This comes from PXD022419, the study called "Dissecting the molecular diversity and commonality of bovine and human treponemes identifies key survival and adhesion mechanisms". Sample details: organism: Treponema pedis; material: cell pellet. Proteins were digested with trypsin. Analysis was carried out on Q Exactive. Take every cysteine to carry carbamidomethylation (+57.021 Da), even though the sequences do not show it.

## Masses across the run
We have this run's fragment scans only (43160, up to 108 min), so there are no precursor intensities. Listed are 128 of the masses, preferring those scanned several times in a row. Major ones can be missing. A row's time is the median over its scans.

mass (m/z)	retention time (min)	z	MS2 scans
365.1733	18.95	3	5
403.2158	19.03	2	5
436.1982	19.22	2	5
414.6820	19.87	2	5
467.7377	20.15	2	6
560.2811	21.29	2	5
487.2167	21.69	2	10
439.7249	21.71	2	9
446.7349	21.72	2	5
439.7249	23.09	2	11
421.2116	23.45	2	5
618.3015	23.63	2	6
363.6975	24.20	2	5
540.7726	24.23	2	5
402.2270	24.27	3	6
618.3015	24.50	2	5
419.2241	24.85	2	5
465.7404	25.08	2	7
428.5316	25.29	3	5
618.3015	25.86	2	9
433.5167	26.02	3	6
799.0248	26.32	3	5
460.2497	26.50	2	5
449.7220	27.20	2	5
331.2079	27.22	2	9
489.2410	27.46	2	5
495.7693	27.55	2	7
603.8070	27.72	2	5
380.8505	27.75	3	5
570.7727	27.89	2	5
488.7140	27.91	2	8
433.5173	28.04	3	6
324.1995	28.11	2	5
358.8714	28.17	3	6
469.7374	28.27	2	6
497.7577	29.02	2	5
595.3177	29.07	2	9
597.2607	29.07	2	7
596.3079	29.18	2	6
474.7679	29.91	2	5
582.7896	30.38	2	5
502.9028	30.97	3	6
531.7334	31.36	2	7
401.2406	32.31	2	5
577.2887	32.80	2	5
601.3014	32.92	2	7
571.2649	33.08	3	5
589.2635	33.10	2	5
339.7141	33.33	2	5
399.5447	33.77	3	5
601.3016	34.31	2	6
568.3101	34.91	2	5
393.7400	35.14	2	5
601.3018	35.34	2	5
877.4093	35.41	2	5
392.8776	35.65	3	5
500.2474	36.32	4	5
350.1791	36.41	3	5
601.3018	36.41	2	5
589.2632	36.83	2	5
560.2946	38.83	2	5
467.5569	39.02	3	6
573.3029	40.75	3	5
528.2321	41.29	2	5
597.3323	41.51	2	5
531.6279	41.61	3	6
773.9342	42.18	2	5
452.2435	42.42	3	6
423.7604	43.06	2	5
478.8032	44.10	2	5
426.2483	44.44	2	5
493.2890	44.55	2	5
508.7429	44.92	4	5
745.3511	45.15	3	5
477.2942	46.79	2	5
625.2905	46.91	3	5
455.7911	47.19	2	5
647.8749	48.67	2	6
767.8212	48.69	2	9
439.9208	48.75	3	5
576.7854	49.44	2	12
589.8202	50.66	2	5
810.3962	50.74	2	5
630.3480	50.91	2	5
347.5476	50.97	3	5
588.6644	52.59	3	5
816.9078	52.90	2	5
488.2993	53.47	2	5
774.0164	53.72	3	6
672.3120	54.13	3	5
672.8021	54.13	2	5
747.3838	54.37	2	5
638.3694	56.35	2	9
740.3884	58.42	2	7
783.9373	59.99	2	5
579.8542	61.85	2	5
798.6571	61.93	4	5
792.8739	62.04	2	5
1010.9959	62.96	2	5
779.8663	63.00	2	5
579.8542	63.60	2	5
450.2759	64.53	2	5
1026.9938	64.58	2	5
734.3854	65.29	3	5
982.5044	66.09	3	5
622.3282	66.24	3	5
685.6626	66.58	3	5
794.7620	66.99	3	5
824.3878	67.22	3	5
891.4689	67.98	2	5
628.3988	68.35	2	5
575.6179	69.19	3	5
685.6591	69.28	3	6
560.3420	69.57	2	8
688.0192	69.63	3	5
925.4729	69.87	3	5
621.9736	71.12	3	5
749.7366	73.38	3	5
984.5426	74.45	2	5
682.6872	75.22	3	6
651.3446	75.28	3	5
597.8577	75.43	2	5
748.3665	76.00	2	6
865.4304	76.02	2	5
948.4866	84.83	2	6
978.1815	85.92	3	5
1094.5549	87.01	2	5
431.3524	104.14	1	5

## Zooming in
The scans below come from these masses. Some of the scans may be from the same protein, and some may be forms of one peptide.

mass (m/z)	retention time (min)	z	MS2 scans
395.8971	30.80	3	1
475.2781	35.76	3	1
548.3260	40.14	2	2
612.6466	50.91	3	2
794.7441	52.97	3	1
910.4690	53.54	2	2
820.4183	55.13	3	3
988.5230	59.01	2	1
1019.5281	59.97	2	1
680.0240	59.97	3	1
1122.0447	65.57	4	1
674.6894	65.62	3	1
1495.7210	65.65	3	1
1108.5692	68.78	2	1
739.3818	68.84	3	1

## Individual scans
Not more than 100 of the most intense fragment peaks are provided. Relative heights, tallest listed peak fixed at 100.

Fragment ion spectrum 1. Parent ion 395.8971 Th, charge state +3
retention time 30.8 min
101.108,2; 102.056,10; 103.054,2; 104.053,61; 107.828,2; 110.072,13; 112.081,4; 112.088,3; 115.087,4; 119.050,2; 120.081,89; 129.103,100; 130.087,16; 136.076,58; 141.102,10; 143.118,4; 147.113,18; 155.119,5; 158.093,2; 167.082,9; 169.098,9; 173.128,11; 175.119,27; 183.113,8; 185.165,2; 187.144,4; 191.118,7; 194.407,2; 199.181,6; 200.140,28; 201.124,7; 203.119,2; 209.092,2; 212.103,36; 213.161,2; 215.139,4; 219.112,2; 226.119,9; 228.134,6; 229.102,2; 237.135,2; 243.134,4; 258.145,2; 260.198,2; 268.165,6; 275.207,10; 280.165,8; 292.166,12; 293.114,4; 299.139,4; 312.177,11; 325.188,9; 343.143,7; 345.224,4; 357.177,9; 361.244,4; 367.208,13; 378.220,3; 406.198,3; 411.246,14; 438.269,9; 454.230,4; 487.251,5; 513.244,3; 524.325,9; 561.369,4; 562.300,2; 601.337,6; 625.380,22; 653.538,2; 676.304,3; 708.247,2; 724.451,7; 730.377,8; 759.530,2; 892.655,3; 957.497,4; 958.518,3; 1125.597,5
Candidates: {"FADKVTIVHR": "very strong"}
From: Thioredoxin reductase (trxB, S6A3N3, Treponema pedis)
Peak assignments: imm. K at 101.11 | imm. H at 110.07 | imm. R-NH3 at 112.09 | imm. F at 120.08 | y1-NH3 at 158.09 | y1 at 175.12 | a2 at 191.12 | b2 at 219.11 | y2 at 312.18 | y3 at 411.25 | y4 at 524.33 | y5 at 625.38 | y6 at 724.45
Probably co-isolated: MPNIEYYKK, charge 3, m/z 395.87; its peaks: y1 at 147.11 | b2 at 229.10 | y2 at 275.21 | b3 at 343.14 | y3 at 438.27 | y4 at 601.34 | y5 at 730.38 | y7 at 957.50

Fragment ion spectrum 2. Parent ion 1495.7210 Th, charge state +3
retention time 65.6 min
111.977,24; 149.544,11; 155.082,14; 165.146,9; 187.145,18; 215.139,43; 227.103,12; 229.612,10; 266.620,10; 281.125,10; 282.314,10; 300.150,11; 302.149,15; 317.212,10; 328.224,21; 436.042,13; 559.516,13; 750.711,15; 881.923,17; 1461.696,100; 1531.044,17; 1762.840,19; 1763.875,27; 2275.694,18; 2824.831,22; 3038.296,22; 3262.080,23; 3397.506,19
Candidates: {"TIILEEKPNQGGQCYITEEIENYPGFPESSGPALTEAFQK": "weak"}
From: Thioredoxin reductase (trxB, S6A3N3, Treponema pedis), if the peptide is right
Peak assignments: a2 at 187.15 | b2 at 215.14 | b3 at 328.22 | y17++ at 881.92 | y14 at 1461.70 | y17 at 1762.84

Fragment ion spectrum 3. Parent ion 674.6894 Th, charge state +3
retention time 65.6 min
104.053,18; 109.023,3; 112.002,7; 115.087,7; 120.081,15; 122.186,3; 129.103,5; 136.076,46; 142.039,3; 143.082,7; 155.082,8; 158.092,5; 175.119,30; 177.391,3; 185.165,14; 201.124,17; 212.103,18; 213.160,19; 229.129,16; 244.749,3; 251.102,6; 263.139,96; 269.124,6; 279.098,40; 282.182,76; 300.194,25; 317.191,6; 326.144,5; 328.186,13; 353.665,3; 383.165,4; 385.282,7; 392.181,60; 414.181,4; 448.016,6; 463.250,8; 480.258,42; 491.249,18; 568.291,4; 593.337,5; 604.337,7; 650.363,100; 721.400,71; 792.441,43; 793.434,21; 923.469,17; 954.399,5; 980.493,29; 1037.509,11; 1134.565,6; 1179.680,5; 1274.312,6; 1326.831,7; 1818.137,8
Candidates: {"YDLVIIGGGPGGMAAGIYAAR": "very strong"}
From: Thioredoxin reductase (trxB, S6A3N3, Treponema pedis)
Peak assignments: imm. M at 104.05 | int AA-CO at 115.09 | imm. Y at 136.08 | int AA at 143.08 | int GP at 155.08 | y1-NH3 at 158.09 | y1 at 175.12 | int LV-CO at 185.17 | int GGP at 212.10 | int LV at 213.16 | y2-NH3 at 229.13 | a2 at 251.10 | int GGGP at 269.12 | b2 at 279.10 | y3 at 317.19 | int DLV at 328.19 | b3 at 392.18 | int PGGMA at 414.18 | y4 at 480.26 | b4 at 491.25 | y5 at 593.34 | b5 at 604.34 | y6 at 650.36 | y7 at 721.40 | y8 at 792.44 | y9 at 923.47 | y10 at 980.49 | y11 at 1037.51 | y12 at 1134.57

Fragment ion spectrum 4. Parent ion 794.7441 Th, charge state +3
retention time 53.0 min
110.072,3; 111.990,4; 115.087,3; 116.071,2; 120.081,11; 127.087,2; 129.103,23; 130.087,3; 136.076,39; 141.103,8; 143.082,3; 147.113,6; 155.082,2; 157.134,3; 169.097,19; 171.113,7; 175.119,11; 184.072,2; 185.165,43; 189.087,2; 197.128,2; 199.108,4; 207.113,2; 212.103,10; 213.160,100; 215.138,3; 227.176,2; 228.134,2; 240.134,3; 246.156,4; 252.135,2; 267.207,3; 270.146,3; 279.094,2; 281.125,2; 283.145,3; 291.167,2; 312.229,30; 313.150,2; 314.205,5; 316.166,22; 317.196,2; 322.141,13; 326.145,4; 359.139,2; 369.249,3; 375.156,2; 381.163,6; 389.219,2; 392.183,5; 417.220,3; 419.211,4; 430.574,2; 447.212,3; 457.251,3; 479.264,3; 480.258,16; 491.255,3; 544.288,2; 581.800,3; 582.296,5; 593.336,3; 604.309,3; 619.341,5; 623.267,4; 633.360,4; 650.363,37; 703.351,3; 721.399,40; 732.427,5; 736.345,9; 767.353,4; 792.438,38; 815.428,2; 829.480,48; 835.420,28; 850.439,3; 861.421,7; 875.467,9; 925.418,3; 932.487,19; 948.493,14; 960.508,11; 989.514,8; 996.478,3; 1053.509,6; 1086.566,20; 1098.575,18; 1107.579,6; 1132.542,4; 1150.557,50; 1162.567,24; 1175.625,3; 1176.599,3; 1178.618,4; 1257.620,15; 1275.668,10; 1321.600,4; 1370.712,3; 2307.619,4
Relative to scan 3, the neutral mass is about 360.16 Da heavier. Recurring here: scan 3's y1, y3, y4, y5, y6, y7 and y8.
Candidates: {"SEKYDLVIIGGGPGGM(ox)AAGIYAAR": "very strong"}
From: Thioredoxin reductase (trxB, S6A3N3, Treponema pedis)
Peak assignments: imm. Y at 136.08 | y1 at 175.12 | a2 at 189.09 | int GGP at 212.10 | int IGG at 228.13 | y2 at 246.16 | y3 at 317.20 | int PGGM(ox) at 359.14 | int YDL at 392.18 | y4 at 480.26 | y5 at 593.34 | y13++ at 604.31 | b5 at 623.27 | y6 at 650.36 | y7 at 721.40 | b6 at 736.35 | y8 at 792.44 | y18-NH3++ at 815.43 | b7 at 835.42 | y9-CH4SO at 875.47 | b8 at 948.49 | y11-CH4SO at 989.51 | y10 at 996.48 | y11 at 1053.51 | y12-CH4SO at 1086.57 | y12 at 1150.56 | b11 at 1175.63 | y16-CH4SO at 1370.71
Probably co-isolated: VLTPAFMPVGTAASVK, charge 2, m/z 794.95; its peaks: y1 at 147.11 | b2 at 213.16 | b3 at 314.21 | y7 at 633.36 | y8 at 732.43 | y9 at 829.48 | y11 at 1107.58 | y12 at 1178.62 | y13 at 1275.67

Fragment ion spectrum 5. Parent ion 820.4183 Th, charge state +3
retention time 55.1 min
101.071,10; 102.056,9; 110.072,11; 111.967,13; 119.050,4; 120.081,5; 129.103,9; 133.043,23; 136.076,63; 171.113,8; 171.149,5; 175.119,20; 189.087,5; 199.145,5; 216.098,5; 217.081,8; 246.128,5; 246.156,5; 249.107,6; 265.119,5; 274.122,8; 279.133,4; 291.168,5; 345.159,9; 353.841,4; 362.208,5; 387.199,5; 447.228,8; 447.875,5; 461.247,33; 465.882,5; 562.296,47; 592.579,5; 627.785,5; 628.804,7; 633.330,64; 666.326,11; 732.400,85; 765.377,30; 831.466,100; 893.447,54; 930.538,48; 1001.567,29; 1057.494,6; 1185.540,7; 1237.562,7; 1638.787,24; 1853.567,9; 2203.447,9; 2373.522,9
Candidates: {"IVHGSDGVQYECLAVVVATGASAR": "very strong"}
From: Thioredoxin reductase (trxB, S6A3N3, Treponema pedis)
Peak assignments: imm. Q at 101.07 | imm. E at 102.06 | imm. H at 110.07 | imm. C(cam) at 133.04 | imm. Y at 136.08 | int AV at 171.11 | int VV-CO at 171.15 | y1 at 175.12 | int VV at 199.15 | int GAS at 216.10 | int CL-CO at 246.13 | y2 at 246.16 | int CL at 274.12 | int CLA at 345.16 | y4-NH3 at 387.20 | b9++ at 447.23 | y5 at 461.25 | y6 at 562.30 | y7 at 633.33 | b7 at 666.33 | y8 at 732.40 | y9 at 831.47 | b9 at 893.45 | y10 at 930.54 | y11 at 1001.57 | b11 at 1185.54

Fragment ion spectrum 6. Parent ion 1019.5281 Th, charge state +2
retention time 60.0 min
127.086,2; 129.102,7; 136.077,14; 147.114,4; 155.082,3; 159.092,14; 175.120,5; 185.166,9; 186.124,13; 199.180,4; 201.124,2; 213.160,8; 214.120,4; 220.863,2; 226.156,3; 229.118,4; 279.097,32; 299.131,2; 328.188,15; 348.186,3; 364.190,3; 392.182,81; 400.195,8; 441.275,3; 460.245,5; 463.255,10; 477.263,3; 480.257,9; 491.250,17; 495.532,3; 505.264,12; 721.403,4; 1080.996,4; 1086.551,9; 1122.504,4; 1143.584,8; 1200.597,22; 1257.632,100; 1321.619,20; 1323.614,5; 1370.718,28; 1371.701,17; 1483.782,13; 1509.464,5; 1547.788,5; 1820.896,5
Relative to scan 3, this peptide measures about 16.00 Da heavier. Shared peaks include that scan's b2, b3, b4, y1, y4 and y7.
Candidates: {"YDLVIIGGGPGGM(ox)AAGIYAAR": "strong"}
From: Thioredoxin reductase (trxB, S6A3N3, Treponema pedis)
Peak assignments: imm. Y at 136.08 | y1 at 175.12 | b2 at 279.10 | int DLV at 328.19 | a3 at 364.19 | b3 at 392.18 | a4 at 463.26 | y4 at 480.26 | b4 at 491.25 | y7 at 721.40 | y13-CH4SO at 1143.58 | y15-CH4SO at 1257.63 | y15 at 1321.62 | y16-CH4SO at 1370.72 | y17 at 1547.79

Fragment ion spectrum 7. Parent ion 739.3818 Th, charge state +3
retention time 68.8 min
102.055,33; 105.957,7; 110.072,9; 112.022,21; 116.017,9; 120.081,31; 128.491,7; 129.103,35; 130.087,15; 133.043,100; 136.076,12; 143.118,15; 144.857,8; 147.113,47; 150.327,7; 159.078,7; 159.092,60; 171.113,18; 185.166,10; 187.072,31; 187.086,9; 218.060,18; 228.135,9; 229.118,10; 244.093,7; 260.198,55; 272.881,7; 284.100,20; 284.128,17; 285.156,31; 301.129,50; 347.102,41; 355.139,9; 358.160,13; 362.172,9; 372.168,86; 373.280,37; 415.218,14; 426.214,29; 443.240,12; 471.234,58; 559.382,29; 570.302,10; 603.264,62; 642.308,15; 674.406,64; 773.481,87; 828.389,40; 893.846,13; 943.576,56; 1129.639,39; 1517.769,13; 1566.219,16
Candidates: {"WNAVVEEVCGEGLVDSVILK": "very strong"}
From: Thioredoxin reductase (trxB, S6A3N3, Treponema pedis)
Peak assignments: imm. E at 102.06 | y1-H2O at 129.10 | y1-NH3 at 130.09 | imm. C(cam) at 133.04 | int AV-CO at 143.12 | y1 at 147.11 | imm. W at 159.09 | int AV at 171.11 | int GE at 187.07 | int CG at 218.06 | int VE at 229.12 | int GEG at 244.09 | y2 at 260.20 | b2-NH3 at 284.10 | int NAV at 285.16 | b2 at 301.13 | int CGE at 347.10 | b3-NH3 at 355.14 | int VEE at 358.16 | b3 at 372.17 | y3 at 373.28 | int LVDS at 415.22 | a4 at 443.24 | b4 at 471.23 | y5 at 559.38 | b5 at 570.30 | y6 at 674.41 | y7 at 773.48 | b7 at 828.39 | y9 at 943.58 | y11 at 1129.64 | y14 at 1517.77

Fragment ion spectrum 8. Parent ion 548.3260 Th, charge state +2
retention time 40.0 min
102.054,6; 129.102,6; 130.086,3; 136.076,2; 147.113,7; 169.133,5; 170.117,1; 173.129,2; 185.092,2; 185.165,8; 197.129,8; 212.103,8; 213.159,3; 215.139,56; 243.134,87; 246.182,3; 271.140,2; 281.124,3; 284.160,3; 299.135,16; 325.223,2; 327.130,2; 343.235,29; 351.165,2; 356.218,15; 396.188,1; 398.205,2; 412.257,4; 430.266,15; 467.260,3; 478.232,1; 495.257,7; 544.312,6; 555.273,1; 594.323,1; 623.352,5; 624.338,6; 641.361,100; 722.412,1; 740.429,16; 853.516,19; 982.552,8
Candidates: {"IELVPNSPVK": "very strong"}
From: Thioredoxin reductase (trxB, S6A3N3, Treponema pedis)
Peak assignments: imm. E at 102.05 | y1-H2O at 129.10 | y1-NH3 at 130.09 | y1 at 147.11 | int VP-CO at 169.13 | int SP at 185.09 | int LV-CO at 185.17 | int VP at 197.13 | int PN at 212.10 | int LV at 213.16 | a2 at 215.14 | b2 at 243.13 | y2 at 246.18 | int PNS-H2O at 281.12 | int SPV at 284.16 | int PNS at 299.14 | y3-H2O at 325.22 | y3 at 343.24 | b3 at 356.22 | int PNSP at 396.19 | int VPNS at 398.21 | y4-H2O at 412.26 | y4 at 430.27 | int PNSPV at 495.26 | y5 at 544.31 | y6-H2O at 623.35 | y6-NH3 at 624.34 | y6 at 641.36 | y7 at 740.43 | y8 at 853.52 | y9 at 982.55

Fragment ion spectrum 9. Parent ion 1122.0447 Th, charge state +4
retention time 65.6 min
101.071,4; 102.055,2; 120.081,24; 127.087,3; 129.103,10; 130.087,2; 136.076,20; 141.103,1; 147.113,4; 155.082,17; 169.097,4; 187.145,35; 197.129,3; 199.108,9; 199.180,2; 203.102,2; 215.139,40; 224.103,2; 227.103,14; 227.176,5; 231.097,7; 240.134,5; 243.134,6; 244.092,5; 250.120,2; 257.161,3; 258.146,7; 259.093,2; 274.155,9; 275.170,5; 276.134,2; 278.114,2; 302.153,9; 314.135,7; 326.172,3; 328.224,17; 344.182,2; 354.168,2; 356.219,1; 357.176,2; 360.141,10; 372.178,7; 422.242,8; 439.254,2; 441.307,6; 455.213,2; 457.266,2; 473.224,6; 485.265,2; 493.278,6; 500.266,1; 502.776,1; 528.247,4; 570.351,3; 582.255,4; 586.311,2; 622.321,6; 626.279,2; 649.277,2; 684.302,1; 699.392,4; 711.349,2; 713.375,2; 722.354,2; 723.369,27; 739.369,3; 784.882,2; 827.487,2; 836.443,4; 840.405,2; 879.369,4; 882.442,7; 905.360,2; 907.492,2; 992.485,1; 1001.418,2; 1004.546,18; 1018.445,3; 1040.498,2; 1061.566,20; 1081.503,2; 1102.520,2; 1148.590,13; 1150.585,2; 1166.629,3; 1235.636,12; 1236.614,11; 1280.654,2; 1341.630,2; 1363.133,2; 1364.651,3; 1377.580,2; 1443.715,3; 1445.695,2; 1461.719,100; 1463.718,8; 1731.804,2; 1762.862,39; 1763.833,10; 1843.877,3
Candidates: {"TIILEEKPNQGGQCYITEEIENYPGFPESSGPALTEAFQK": "very strong"}
From: Thioredoxin reductase (trxB, S6A3N3, Treponema pedis)
Peak assignments: imm. Q at 101.07 | imm. E at 102.06 | imm. F at 120.08 | int PG-CO at 127.09 | y1-H2O at 129.10 | y1-NH3 at 130.09 | imm. Y at 136.08 | int PA-CO at 141.10 | y1 at 147.11 | int PG at 155.08 | int PA at 169.10 | a2 at 187.15 | b2-H2O at 197.13 | int PE-CO at 199.11 | int II-CO at 199.18 | int TE-CO at 203.10 | b2 at 215.14 | int PE at 227.10 | int II at 227.18 | int TE at 231.10 | int LE at 243.13 | int EN at 244.09 | int NY-CO at 250.12 | y2-H2O at 257.16 | y2-NH3 at 258.15 | int EE at 259.09 | y2 at 275.17 | int FQ at 276.13 | int NY at 278.11 | int PES at 314.14 | int ITE-H2O at 326.17 | b3 at 328.22 | int ITE at 344.18 | int LEE-H2O at 354.17 | int ILE at 356.22 | int IEN at 357.18 | int TEE at 360.14 | int LEE at 372.18 | y3 at 422.24 | b4 at 441.31 | int ITEE at 473.22 | y4 at 493.28 | y9++ at 502.78 | int PGFPE at 528.25 | b5 at 570.35 | y5 at 622.32 | b6 at 699.39 | y14-H2O++ at 722.35 | y6 at 723.37 | b14++ at 784.88 | b7 at 827.49 | y7 at 836.44 | y8 at 907.49 | y9 at 1004.55 | y10 at 1061.57 | b19++ at 1102.52 | y11 at 1148.59 | b10 at 1166.63 | y12 at 1235.64 | y13 at 1364.65 | y14-H2O at 1443.72 | y14 at 1461.72 | y17 at 1762.86

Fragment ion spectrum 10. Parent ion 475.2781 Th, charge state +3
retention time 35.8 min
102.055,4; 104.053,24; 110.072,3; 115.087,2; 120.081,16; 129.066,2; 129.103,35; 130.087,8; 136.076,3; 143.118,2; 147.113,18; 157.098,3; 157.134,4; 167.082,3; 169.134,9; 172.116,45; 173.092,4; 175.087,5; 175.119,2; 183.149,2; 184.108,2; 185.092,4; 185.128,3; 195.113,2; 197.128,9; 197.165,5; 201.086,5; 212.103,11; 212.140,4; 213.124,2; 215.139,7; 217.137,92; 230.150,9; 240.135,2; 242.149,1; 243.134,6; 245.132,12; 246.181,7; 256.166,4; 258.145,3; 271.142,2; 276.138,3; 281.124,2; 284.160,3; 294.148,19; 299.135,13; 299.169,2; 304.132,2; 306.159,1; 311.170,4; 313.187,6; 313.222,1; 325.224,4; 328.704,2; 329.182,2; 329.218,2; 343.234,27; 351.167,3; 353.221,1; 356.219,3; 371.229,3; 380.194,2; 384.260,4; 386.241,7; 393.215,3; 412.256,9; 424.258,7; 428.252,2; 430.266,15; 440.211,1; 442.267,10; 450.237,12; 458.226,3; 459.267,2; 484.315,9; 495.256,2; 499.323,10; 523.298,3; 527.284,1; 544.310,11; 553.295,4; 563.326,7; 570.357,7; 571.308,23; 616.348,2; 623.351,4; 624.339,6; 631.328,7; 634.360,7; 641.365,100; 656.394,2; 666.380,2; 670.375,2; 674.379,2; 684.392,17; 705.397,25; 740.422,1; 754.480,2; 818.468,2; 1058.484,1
Relative to scan 8, the neutral mass is about 328.18 Da heavier. Shared peaks include scan 8's y1, y2, y3, y4, y5, y6 and y7. Shifted by that mass: scan 8's b2 to 571.31 (b5 here), b3 to 684.39 (b6 here).
Candidates: {"AEKIELVPNSPVK": "very strong"}
From: Thioredoxin reductase (trxB, S6A3N3, Treponema pedis)
Peak assignments: imm. E at 102.06 | y1-H2O at 129.10 | y1-NH3 at 130.09 | y1 at 147.11 | a2 at 173.09 | b2 at 201.09 | b4-NH3++ at 213.12 | y2 at 246.18 | int PNS-H2O at 281.12 | int SPV at 284.16 | int PNS at 299.14 | b3-H2O at 311.17 | y3-H2O at 325.22 | b3 at 329.18 | y3 at 343.23 | int EKI-H2O at 353.22 | int IEL at 356.22 | int EKI at 371.23 | y4-H2O at 412.26 | b4-H2O at 424.26 | y4 at 430.27 | b4 at 442.27 | int KIEL at 484.32 | int PNSPV at 495.26 | y5-NH3 at 527.28 | y5 at 544.31 | b5-H2O at 553.30 | b5 at 571.31 | y6-H2O at 623.35 | y6-NH3 at 624.34 | y6 at 641.37 | a6 at 656.39 | b6-H2O at 666.38 | b6 at 684.39 | y7 at 740.42
Probably co-isolated: MIAALGVM(ox)K, charge 2, m/z 475.27; its peaks: b2 at 245.13 | y2 at 294.15 | y3 at 393.22 | y4 at 450.24 | y5 at 563.33 | y6 at 634.36 | y7 at 705.40

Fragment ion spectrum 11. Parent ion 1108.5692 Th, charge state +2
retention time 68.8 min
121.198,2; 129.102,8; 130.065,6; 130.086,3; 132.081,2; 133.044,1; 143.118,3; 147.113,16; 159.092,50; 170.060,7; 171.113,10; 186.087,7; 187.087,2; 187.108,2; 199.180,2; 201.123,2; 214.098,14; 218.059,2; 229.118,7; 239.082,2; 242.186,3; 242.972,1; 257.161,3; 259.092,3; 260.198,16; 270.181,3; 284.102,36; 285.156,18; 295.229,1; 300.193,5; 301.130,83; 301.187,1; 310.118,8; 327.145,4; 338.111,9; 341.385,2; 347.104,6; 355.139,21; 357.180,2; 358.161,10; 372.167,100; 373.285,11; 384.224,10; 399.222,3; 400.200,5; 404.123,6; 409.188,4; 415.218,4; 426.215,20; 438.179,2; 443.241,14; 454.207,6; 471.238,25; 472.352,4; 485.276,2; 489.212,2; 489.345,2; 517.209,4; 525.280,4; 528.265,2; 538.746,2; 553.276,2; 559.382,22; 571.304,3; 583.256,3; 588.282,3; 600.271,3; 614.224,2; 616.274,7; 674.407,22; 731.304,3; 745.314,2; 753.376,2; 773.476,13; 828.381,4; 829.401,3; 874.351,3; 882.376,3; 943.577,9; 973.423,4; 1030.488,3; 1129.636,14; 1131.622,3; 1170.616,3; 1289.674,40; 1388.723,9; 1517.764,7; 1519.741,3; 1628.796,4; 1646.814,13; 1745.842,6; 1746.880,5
Same neutral mass as scan 7, in a different charge state and at about the same time. The peaks in common include scan 7's y2, y3, y5, y6, y7, y9, y11 and y14.
Candidates: {"WNAVVEEVCGEGLVDSVILK": "very strong"}
From: Thioredoxin reductase (trxB, S6A3N3, Treponema pedis)
Peak assignments: y1-H2O at 129.10 | y1-NH3 at 130.09 | imm. C(cam) at 133.04 | int AV-CO at 143.12 | y1 at 147.11 | imm. W at 159.09 | int AV at 171.11 | int NA at 186.09 | int SV at 187.11 | int VE-CO at 201.12 | int CG at 218.06 | int VE at 229.12 | y2-H2O at 242.19 | int EE at 259.09 | y2 at 260.20 | int AVV at 270.18 | b2-NH3 at 284.10 | int NAV at 285.16 | int SVI at 300.19 | b2 at 301.13 | int CGE at 347.10 | b3-NH3 at 355.14 | int VEE at 358.16 | b3 at 372.17 | y3 at 373.29 | int NAVV at 384.22 | int AVVE at 399.22 | int CGEG at 404.12 | int LVDS at 415.22 | a4 at 443.24 | b4-NH3 at 454.21 | b4 at 471.24 | y4 at 472.35 | b5-NH3 at 553.28 | y5 at 559.38 | y6 at 674.41 | y7 at 773.48 | b7 at 828.38 | y9 at 943.58 | y11 at 1129.64 | y12 at 1289.67 | y13 at 1388.72 | y14 at 1517.76 | y15-H2O at 1628.80 | y15 at 1646.81

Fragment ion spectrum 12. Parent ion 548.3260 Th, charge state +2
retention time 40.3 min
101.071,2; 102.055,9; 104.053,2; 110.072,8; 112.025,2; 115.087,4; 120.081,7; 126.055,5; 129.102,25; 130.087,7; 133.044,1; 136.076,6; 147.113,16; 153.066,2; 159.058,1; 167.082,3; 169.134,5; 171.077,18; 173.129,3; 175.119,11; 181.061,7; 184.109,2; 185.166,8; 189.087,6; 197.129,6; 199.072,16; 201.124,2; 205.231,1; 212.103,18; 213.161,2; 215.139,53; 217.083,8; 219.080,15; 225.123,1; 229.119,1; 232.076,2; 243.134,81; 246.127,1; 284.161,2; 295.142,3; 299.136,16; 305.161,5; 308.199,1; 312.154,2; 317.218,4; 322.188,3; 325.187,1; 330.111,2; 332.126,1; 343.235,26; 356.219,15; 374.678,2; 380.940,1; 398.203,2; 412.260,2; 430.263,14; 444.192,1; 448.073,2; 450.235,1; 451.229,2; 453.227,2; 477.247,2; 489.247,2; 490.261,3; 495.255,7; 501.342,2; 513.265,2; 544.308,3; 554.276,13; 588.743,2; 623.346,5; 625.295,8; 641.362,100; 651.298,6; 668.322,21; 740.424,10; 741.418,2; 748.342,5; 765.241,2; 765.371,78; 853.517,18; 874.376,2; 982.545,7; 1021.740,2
The same precursor as scan 8 and at about the same time. Shared peaks include that scan's y1, y3, y4, y5, y6, y7, y8 and y9.
Candidates: {"IELVPNSPVK": "very strong"}
From: Thioredoxin reductase (trxB, S6A3N3, Treponema pedis)
Peak assignments: imm. E at 102.06 | y1-H2O at 129.10 | y1-NH3 at 130.09 | y1 at 147.11 | int VP-CO at 169.13 | int PN-CO at 184.11 | int LV-CO at 185.17 | int VP at 197.13 | int PN at 212.10 | int LV at 213.16 | a2 at 215.14 | b2-H2O at 225.12 | b2 at 243.13 | int SPV at 284.16 | int PNS at 299.14 | y3 at 343.24 | b3 at 356.22 | int VPNS at 398.20 | y4-H2O at 412.26 | y4 at 430.26 | int PNSPV at 495.26 | y5 at 544.31 | y6-H2O at 623.35 | y6 at 641.36 | y7 at 740.42 | y8 at 853.52 | y9 at 982.55
Probably co-isolated: ESLPNTMFR, charge 2, m/z 547.77; its peaks: y1 at 175.12 | b2 at 217.08 | y2 at 322.19 | y3 at 453.23 | y4 at 554.28 | y5 at 668.32 | y6 at 765.37

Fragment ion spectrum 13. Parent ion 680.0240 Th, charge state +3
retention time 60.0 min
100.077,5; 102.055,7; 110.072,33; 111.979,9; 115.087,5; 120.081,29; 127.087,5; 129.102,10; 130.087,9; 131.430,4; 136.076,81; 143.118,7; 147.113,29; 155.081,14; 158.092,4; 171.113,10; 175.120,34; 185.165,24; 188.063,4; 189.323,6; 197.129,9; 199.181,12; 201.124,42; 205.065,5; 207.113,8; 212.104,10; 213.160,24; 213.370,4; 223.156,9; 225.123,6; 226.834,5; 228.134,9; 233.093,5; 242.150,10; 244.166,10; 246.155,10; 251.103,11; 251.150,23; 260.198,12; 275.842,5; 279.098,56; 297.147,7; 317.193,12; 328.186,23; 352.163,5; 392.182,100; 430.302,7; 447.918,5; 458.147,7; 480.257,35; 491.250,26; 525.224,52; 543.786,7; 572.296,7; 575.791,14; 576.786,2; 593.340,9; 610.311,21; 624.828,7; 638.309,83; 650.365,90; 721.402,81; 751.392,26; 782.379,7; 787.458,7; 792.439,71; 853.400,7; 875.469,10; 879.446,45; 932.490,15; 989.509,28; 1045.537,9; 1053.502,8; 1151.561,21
Same neutral mass as scan 6, at another charge and at about the same time. Shared peaks include scan 6's b2, b3, b4, y1, y4 and y7.
Candidates: {"YDLVIIGGGPGGM(ox)AAGIYAAR": "very strong"}
From: Thioredoxin reductase (trxB, S6A3N3, Treponema pedis)
Peak assignments: int GP-CO at 127.09 | imm. Y at 136.08 | int IG-CO at 143.12 | int GP at 155.08 | y1-NH3 at 158.09 | int IG at 171.11 | y1 at 175.12 | int LV-CO at 185.17 | int GM(ox) at 205.07 | int GGP at 212.10 | int LV at 213.16 | int IGG at 228.13 | int AGI at 242.15 | y2 at 246.16 | a2 at 251.10 | b2 at 279.10 | y3 at 317.19 | int DLV at 328.19 | b3 at 392.18 | y4 at 480.26 | b4 at 491.25 | y12-CH4SO++ at 543.79 | y12++ at 575.79 | y5 at 593.34 | y6 at 650.37 | y7 at 721.40 | y8 at 792.44 | y9-CH4SO at 875.47 | y10-CH4SO at 932.49 | y11 at 1053.50

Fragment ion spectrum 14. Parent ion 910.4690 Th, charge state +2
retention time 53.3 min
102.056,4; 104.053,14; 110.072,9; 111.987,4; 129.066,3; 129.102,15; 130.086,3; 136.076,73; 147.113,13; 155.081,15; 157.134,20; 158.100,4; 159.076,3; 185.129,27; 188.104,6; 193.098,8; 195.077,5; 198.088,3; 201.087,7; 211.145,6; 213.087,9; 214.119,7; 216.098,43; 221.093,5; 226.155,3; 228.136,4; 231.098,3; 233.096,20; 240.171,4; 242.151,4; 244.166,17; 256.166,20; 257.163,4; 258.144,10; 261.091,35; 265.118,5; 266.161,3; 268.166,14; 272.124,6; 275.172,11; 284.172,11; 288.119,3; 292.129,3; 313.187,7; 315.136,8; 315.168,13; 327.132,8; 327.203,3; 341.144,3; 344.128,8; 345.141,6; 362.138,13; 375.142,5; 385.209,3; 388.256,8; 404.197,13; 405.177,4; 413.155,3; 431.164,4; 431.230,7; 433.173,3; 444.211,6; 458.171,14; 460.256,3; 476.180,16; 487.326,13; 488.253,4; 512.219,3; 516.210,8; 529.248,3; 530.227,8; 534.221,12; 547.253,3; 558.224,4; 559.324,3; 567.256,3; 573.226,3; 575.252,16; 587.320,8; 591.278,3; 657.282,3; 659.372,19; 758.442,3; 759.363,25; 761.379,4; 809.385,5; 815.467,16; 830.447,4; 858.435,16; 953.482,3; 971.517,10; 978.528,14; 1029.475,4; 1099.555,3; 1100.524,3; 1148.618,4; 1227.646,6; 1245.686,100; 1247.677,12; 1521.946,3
Candidates: {"METNVPGIYGVGDVIQK": "very strong"}
From: Thioredoxin reductase (trxB, S6A3N3, Treponema pedis)
Peak assignments: imm. E at 102.06 | imm. M at 104.05 | y1-H2O at 129.10 | y1-NH3 at 130.09 | imm. Y at 136.08 | y1 at 147.11 | int PG at 155.08 | int TN-CO at 188.10 | int YG-CO at 193.10 | int TN-H2O at 198.09 | int ET-H2O at 213.09 | int NV at 214.12 | int TN at 216.10 | int YG at 221.09 | int ET at 231.10 | a2 at 233.10 | int IQ at 242.15 | y2-H2O at 257.16 | y2-NH3 at 258.14 | b2 at 261.09 | int PGI at 268.17 | int VGD at 272.12 | y2 at 275.17 | int TNV at 315.17 | int ETN-H2O at 327.13 | b3-H2O at 344.13 | int ETN at 345.14 | b3 at 362.14 | int GDVI at 385.21 | y3 at 388.26 | int PGIY at 431.23 | int ETNV at 444.21 | b4-H2O at 458.17 | b4 at 476.18 | y4 at 487.33 | int PGIYG at 488.25 | a5 at 547.25 | b5-NH3 at 558.22 | b5 at 575.25 | int PGIYGV at 587.32 | y6 at 659.37 | y7 at 758.44 | y8 at 815.47 | y9 at 978.53 | y12 at 1245.69

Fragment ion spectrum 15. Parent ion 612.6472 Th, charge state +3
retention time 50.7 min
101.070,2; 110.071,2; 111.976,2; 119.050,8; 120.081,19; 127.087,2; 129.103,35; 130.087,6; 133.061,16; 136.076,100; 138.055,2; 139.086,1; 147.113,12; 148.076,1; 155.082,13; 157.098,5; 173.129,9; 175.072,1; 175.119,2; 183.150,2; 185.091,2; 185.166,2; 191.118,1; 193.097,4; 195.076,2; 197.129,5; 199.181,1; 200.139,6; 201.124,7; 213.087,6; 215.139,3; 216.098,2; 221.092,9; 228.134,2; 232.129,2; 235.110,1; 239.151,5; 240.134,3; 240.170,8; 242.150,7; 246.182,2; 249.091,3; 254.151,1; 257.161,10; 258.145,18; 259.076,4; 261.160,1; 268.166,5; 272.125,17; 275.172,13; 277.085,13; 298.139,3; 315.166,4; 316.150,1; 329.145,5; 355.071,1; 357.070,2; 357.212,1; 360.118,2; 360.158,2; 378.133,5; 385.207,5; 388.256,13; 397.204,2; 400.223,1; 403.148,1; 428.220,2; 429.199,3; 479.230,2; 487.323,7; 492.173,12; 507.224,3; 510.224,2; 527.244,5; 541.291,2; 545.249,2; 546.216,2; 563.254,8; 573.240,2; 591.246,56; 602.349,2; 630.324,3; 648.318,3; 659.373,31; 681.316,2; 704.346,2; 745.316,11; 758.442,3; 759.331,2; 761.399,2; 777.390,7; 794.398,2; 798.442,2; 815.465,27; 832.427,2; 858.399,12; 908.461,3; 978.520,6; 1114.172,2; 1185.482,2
Relative to scan 14, this peptide measures about 16.00 Da heavier. The peaks in common include scan 14's y1, y2, y3, y4, y6, y7, y8 and y9. Shifted by that mass: that scan's b2 to 277.09, b3 to 378.13, b4 to 492.17, b5 to 591.25.
Candidates: {"M(ox)ETNVPGIYGVGDVIQK": "very strong"}
From: Thioredoxin reductase (trxB, S6A3N3, Treponema pedis)
Peak assignments: imm. Q at 101.07 | int PG-CO at 127.09 | y1-H2O at 129.10 | y1-NH3 at 130.09 | imm. Y at 136.08 | y1 at 147.11 | int PG at 155.08 | int GV at 157.10 | int YG-CO at 193.10 | int VP at 197.13 | b2-CH4SO at 213.09 | int TN at 216.10 | int YG at 221.09 | int IQ at 242.15 | a2 at 249.09 | int VPG at 254.15 | y2-H2O at 257.16 | y2-NH3 at 258.15 | b2-H2O at 259.08 | int PGI at 268.17 | int VGD at 272.13 | y2 at 275.17 | b2 at 277.09 | int TNV at 315.17 | int GVGD at 329.15 | b3-H2O at 360.12 | b3 at 378.13 | int GDVI at 385.21 | y3 at 388.26 | y4 at 487.32 | b4 at 492.17 | b5-CH4SO at 527.24 | a5 at 563.25 | b5-H2O at 573.24 | b5 at 591.25 | y5 at 602.35 | y6 at 659.37 | b7-CH4SO at 681.32 | b7 at 745.32 | y7 at 758.44 | y8-NH3 at 798.44 | y8 at 815.47 | b8 at 858.40 | y9 at 978.52

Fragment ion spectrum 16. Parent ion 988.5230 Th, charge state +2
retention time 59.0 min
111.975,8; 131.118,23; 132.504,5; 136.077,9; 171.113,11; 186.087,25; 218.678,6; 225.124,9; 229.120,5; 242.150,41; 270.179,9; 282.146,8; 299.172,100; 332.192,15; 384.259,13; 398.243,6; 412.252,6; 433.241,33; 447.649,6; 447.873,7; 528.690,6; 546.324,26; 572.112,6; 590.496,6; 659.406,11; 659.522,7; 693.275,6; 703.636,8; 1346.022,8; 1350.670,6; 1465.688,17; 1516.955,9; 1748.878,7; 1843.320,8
Candidates: {"IQGLVDLDENGYILTNAK": "very strong"}
From: Thioredoxin reductase (trxB, S6A3N3, Treponema pedis)
Peak assignments: imm. Y at 136.08 | int GL at 171.11 | int QG at 186.09 | b2-NH3 at 225.12 | int DL at 229.12 | b2 at 242.15 | int GLV at 270.18 | b3-NH3 at 282.15 | b3 at 299.17 | y3 at 332.19 | a4 at 384.26 | b4 at 412.25 | y4 at 433.24 | y5 at 546.32 | y6 at 659.41 | y12 at 1350.67

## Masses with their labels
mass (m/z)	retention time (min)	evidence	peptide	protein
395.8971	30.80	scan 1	FADKVTIVHR	trxB
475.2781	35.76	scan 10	AEKIELVPNSPVK	trxB
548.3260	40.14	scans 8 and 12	IELVPNSPVK	trxB
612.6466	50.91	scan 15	M(ox)ETNVPGIYGVGDVIQK	trxB
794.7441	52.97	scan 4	SEKYDLVIIGGGPGGM(ox)AAGIYAAR	trxB
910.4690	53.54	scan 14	METNVPGIYGVGDVIQK	trxB
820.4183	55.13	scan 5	IVHGSDGVQYECLAVVVATGASAR	trxB
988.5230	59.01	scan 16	IQGLVDLDENGYILTNAK	trxB
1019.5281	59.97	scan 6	YDLVIIGGGPGGM(ox)AAGIYAAR	trxB
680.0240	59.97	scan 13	YDLVIIGGGPGGM(ox)AAGIYAAR	trxB
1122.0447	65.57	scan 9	TIILEEKPNQGGQCYITEEIENYPGFPESSGPALTEAFQK	trxB
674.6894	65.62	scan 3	YDLVIIGGGPGGMAAGIYAAR	trxB
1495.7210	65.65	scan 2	TIILEEKPNQGGQCYITEEIENYPGFPESSGPALTEAFQK (uncertain)	trxB, if the peptide is right
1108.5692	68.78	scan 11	WNAVVEEVCGEGLVDSVILK	trxB
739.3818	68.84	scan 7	WNAVVEEVCGEGLVDSVILK	trxB

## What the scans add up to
- Scans 1, 3, 4, 5, 6, 7, 8, 9, 10, 11, 12, 13, 14, 15 and 16: 10 peptides of Thioredoxin reductase (trxB, S6A3N3, Treponema pedis). These scans cover residues 2-25, 30-69, 83-119, 169-178, 202-221 and 249-283 of its 317 residues. Scan 2 may belong here too.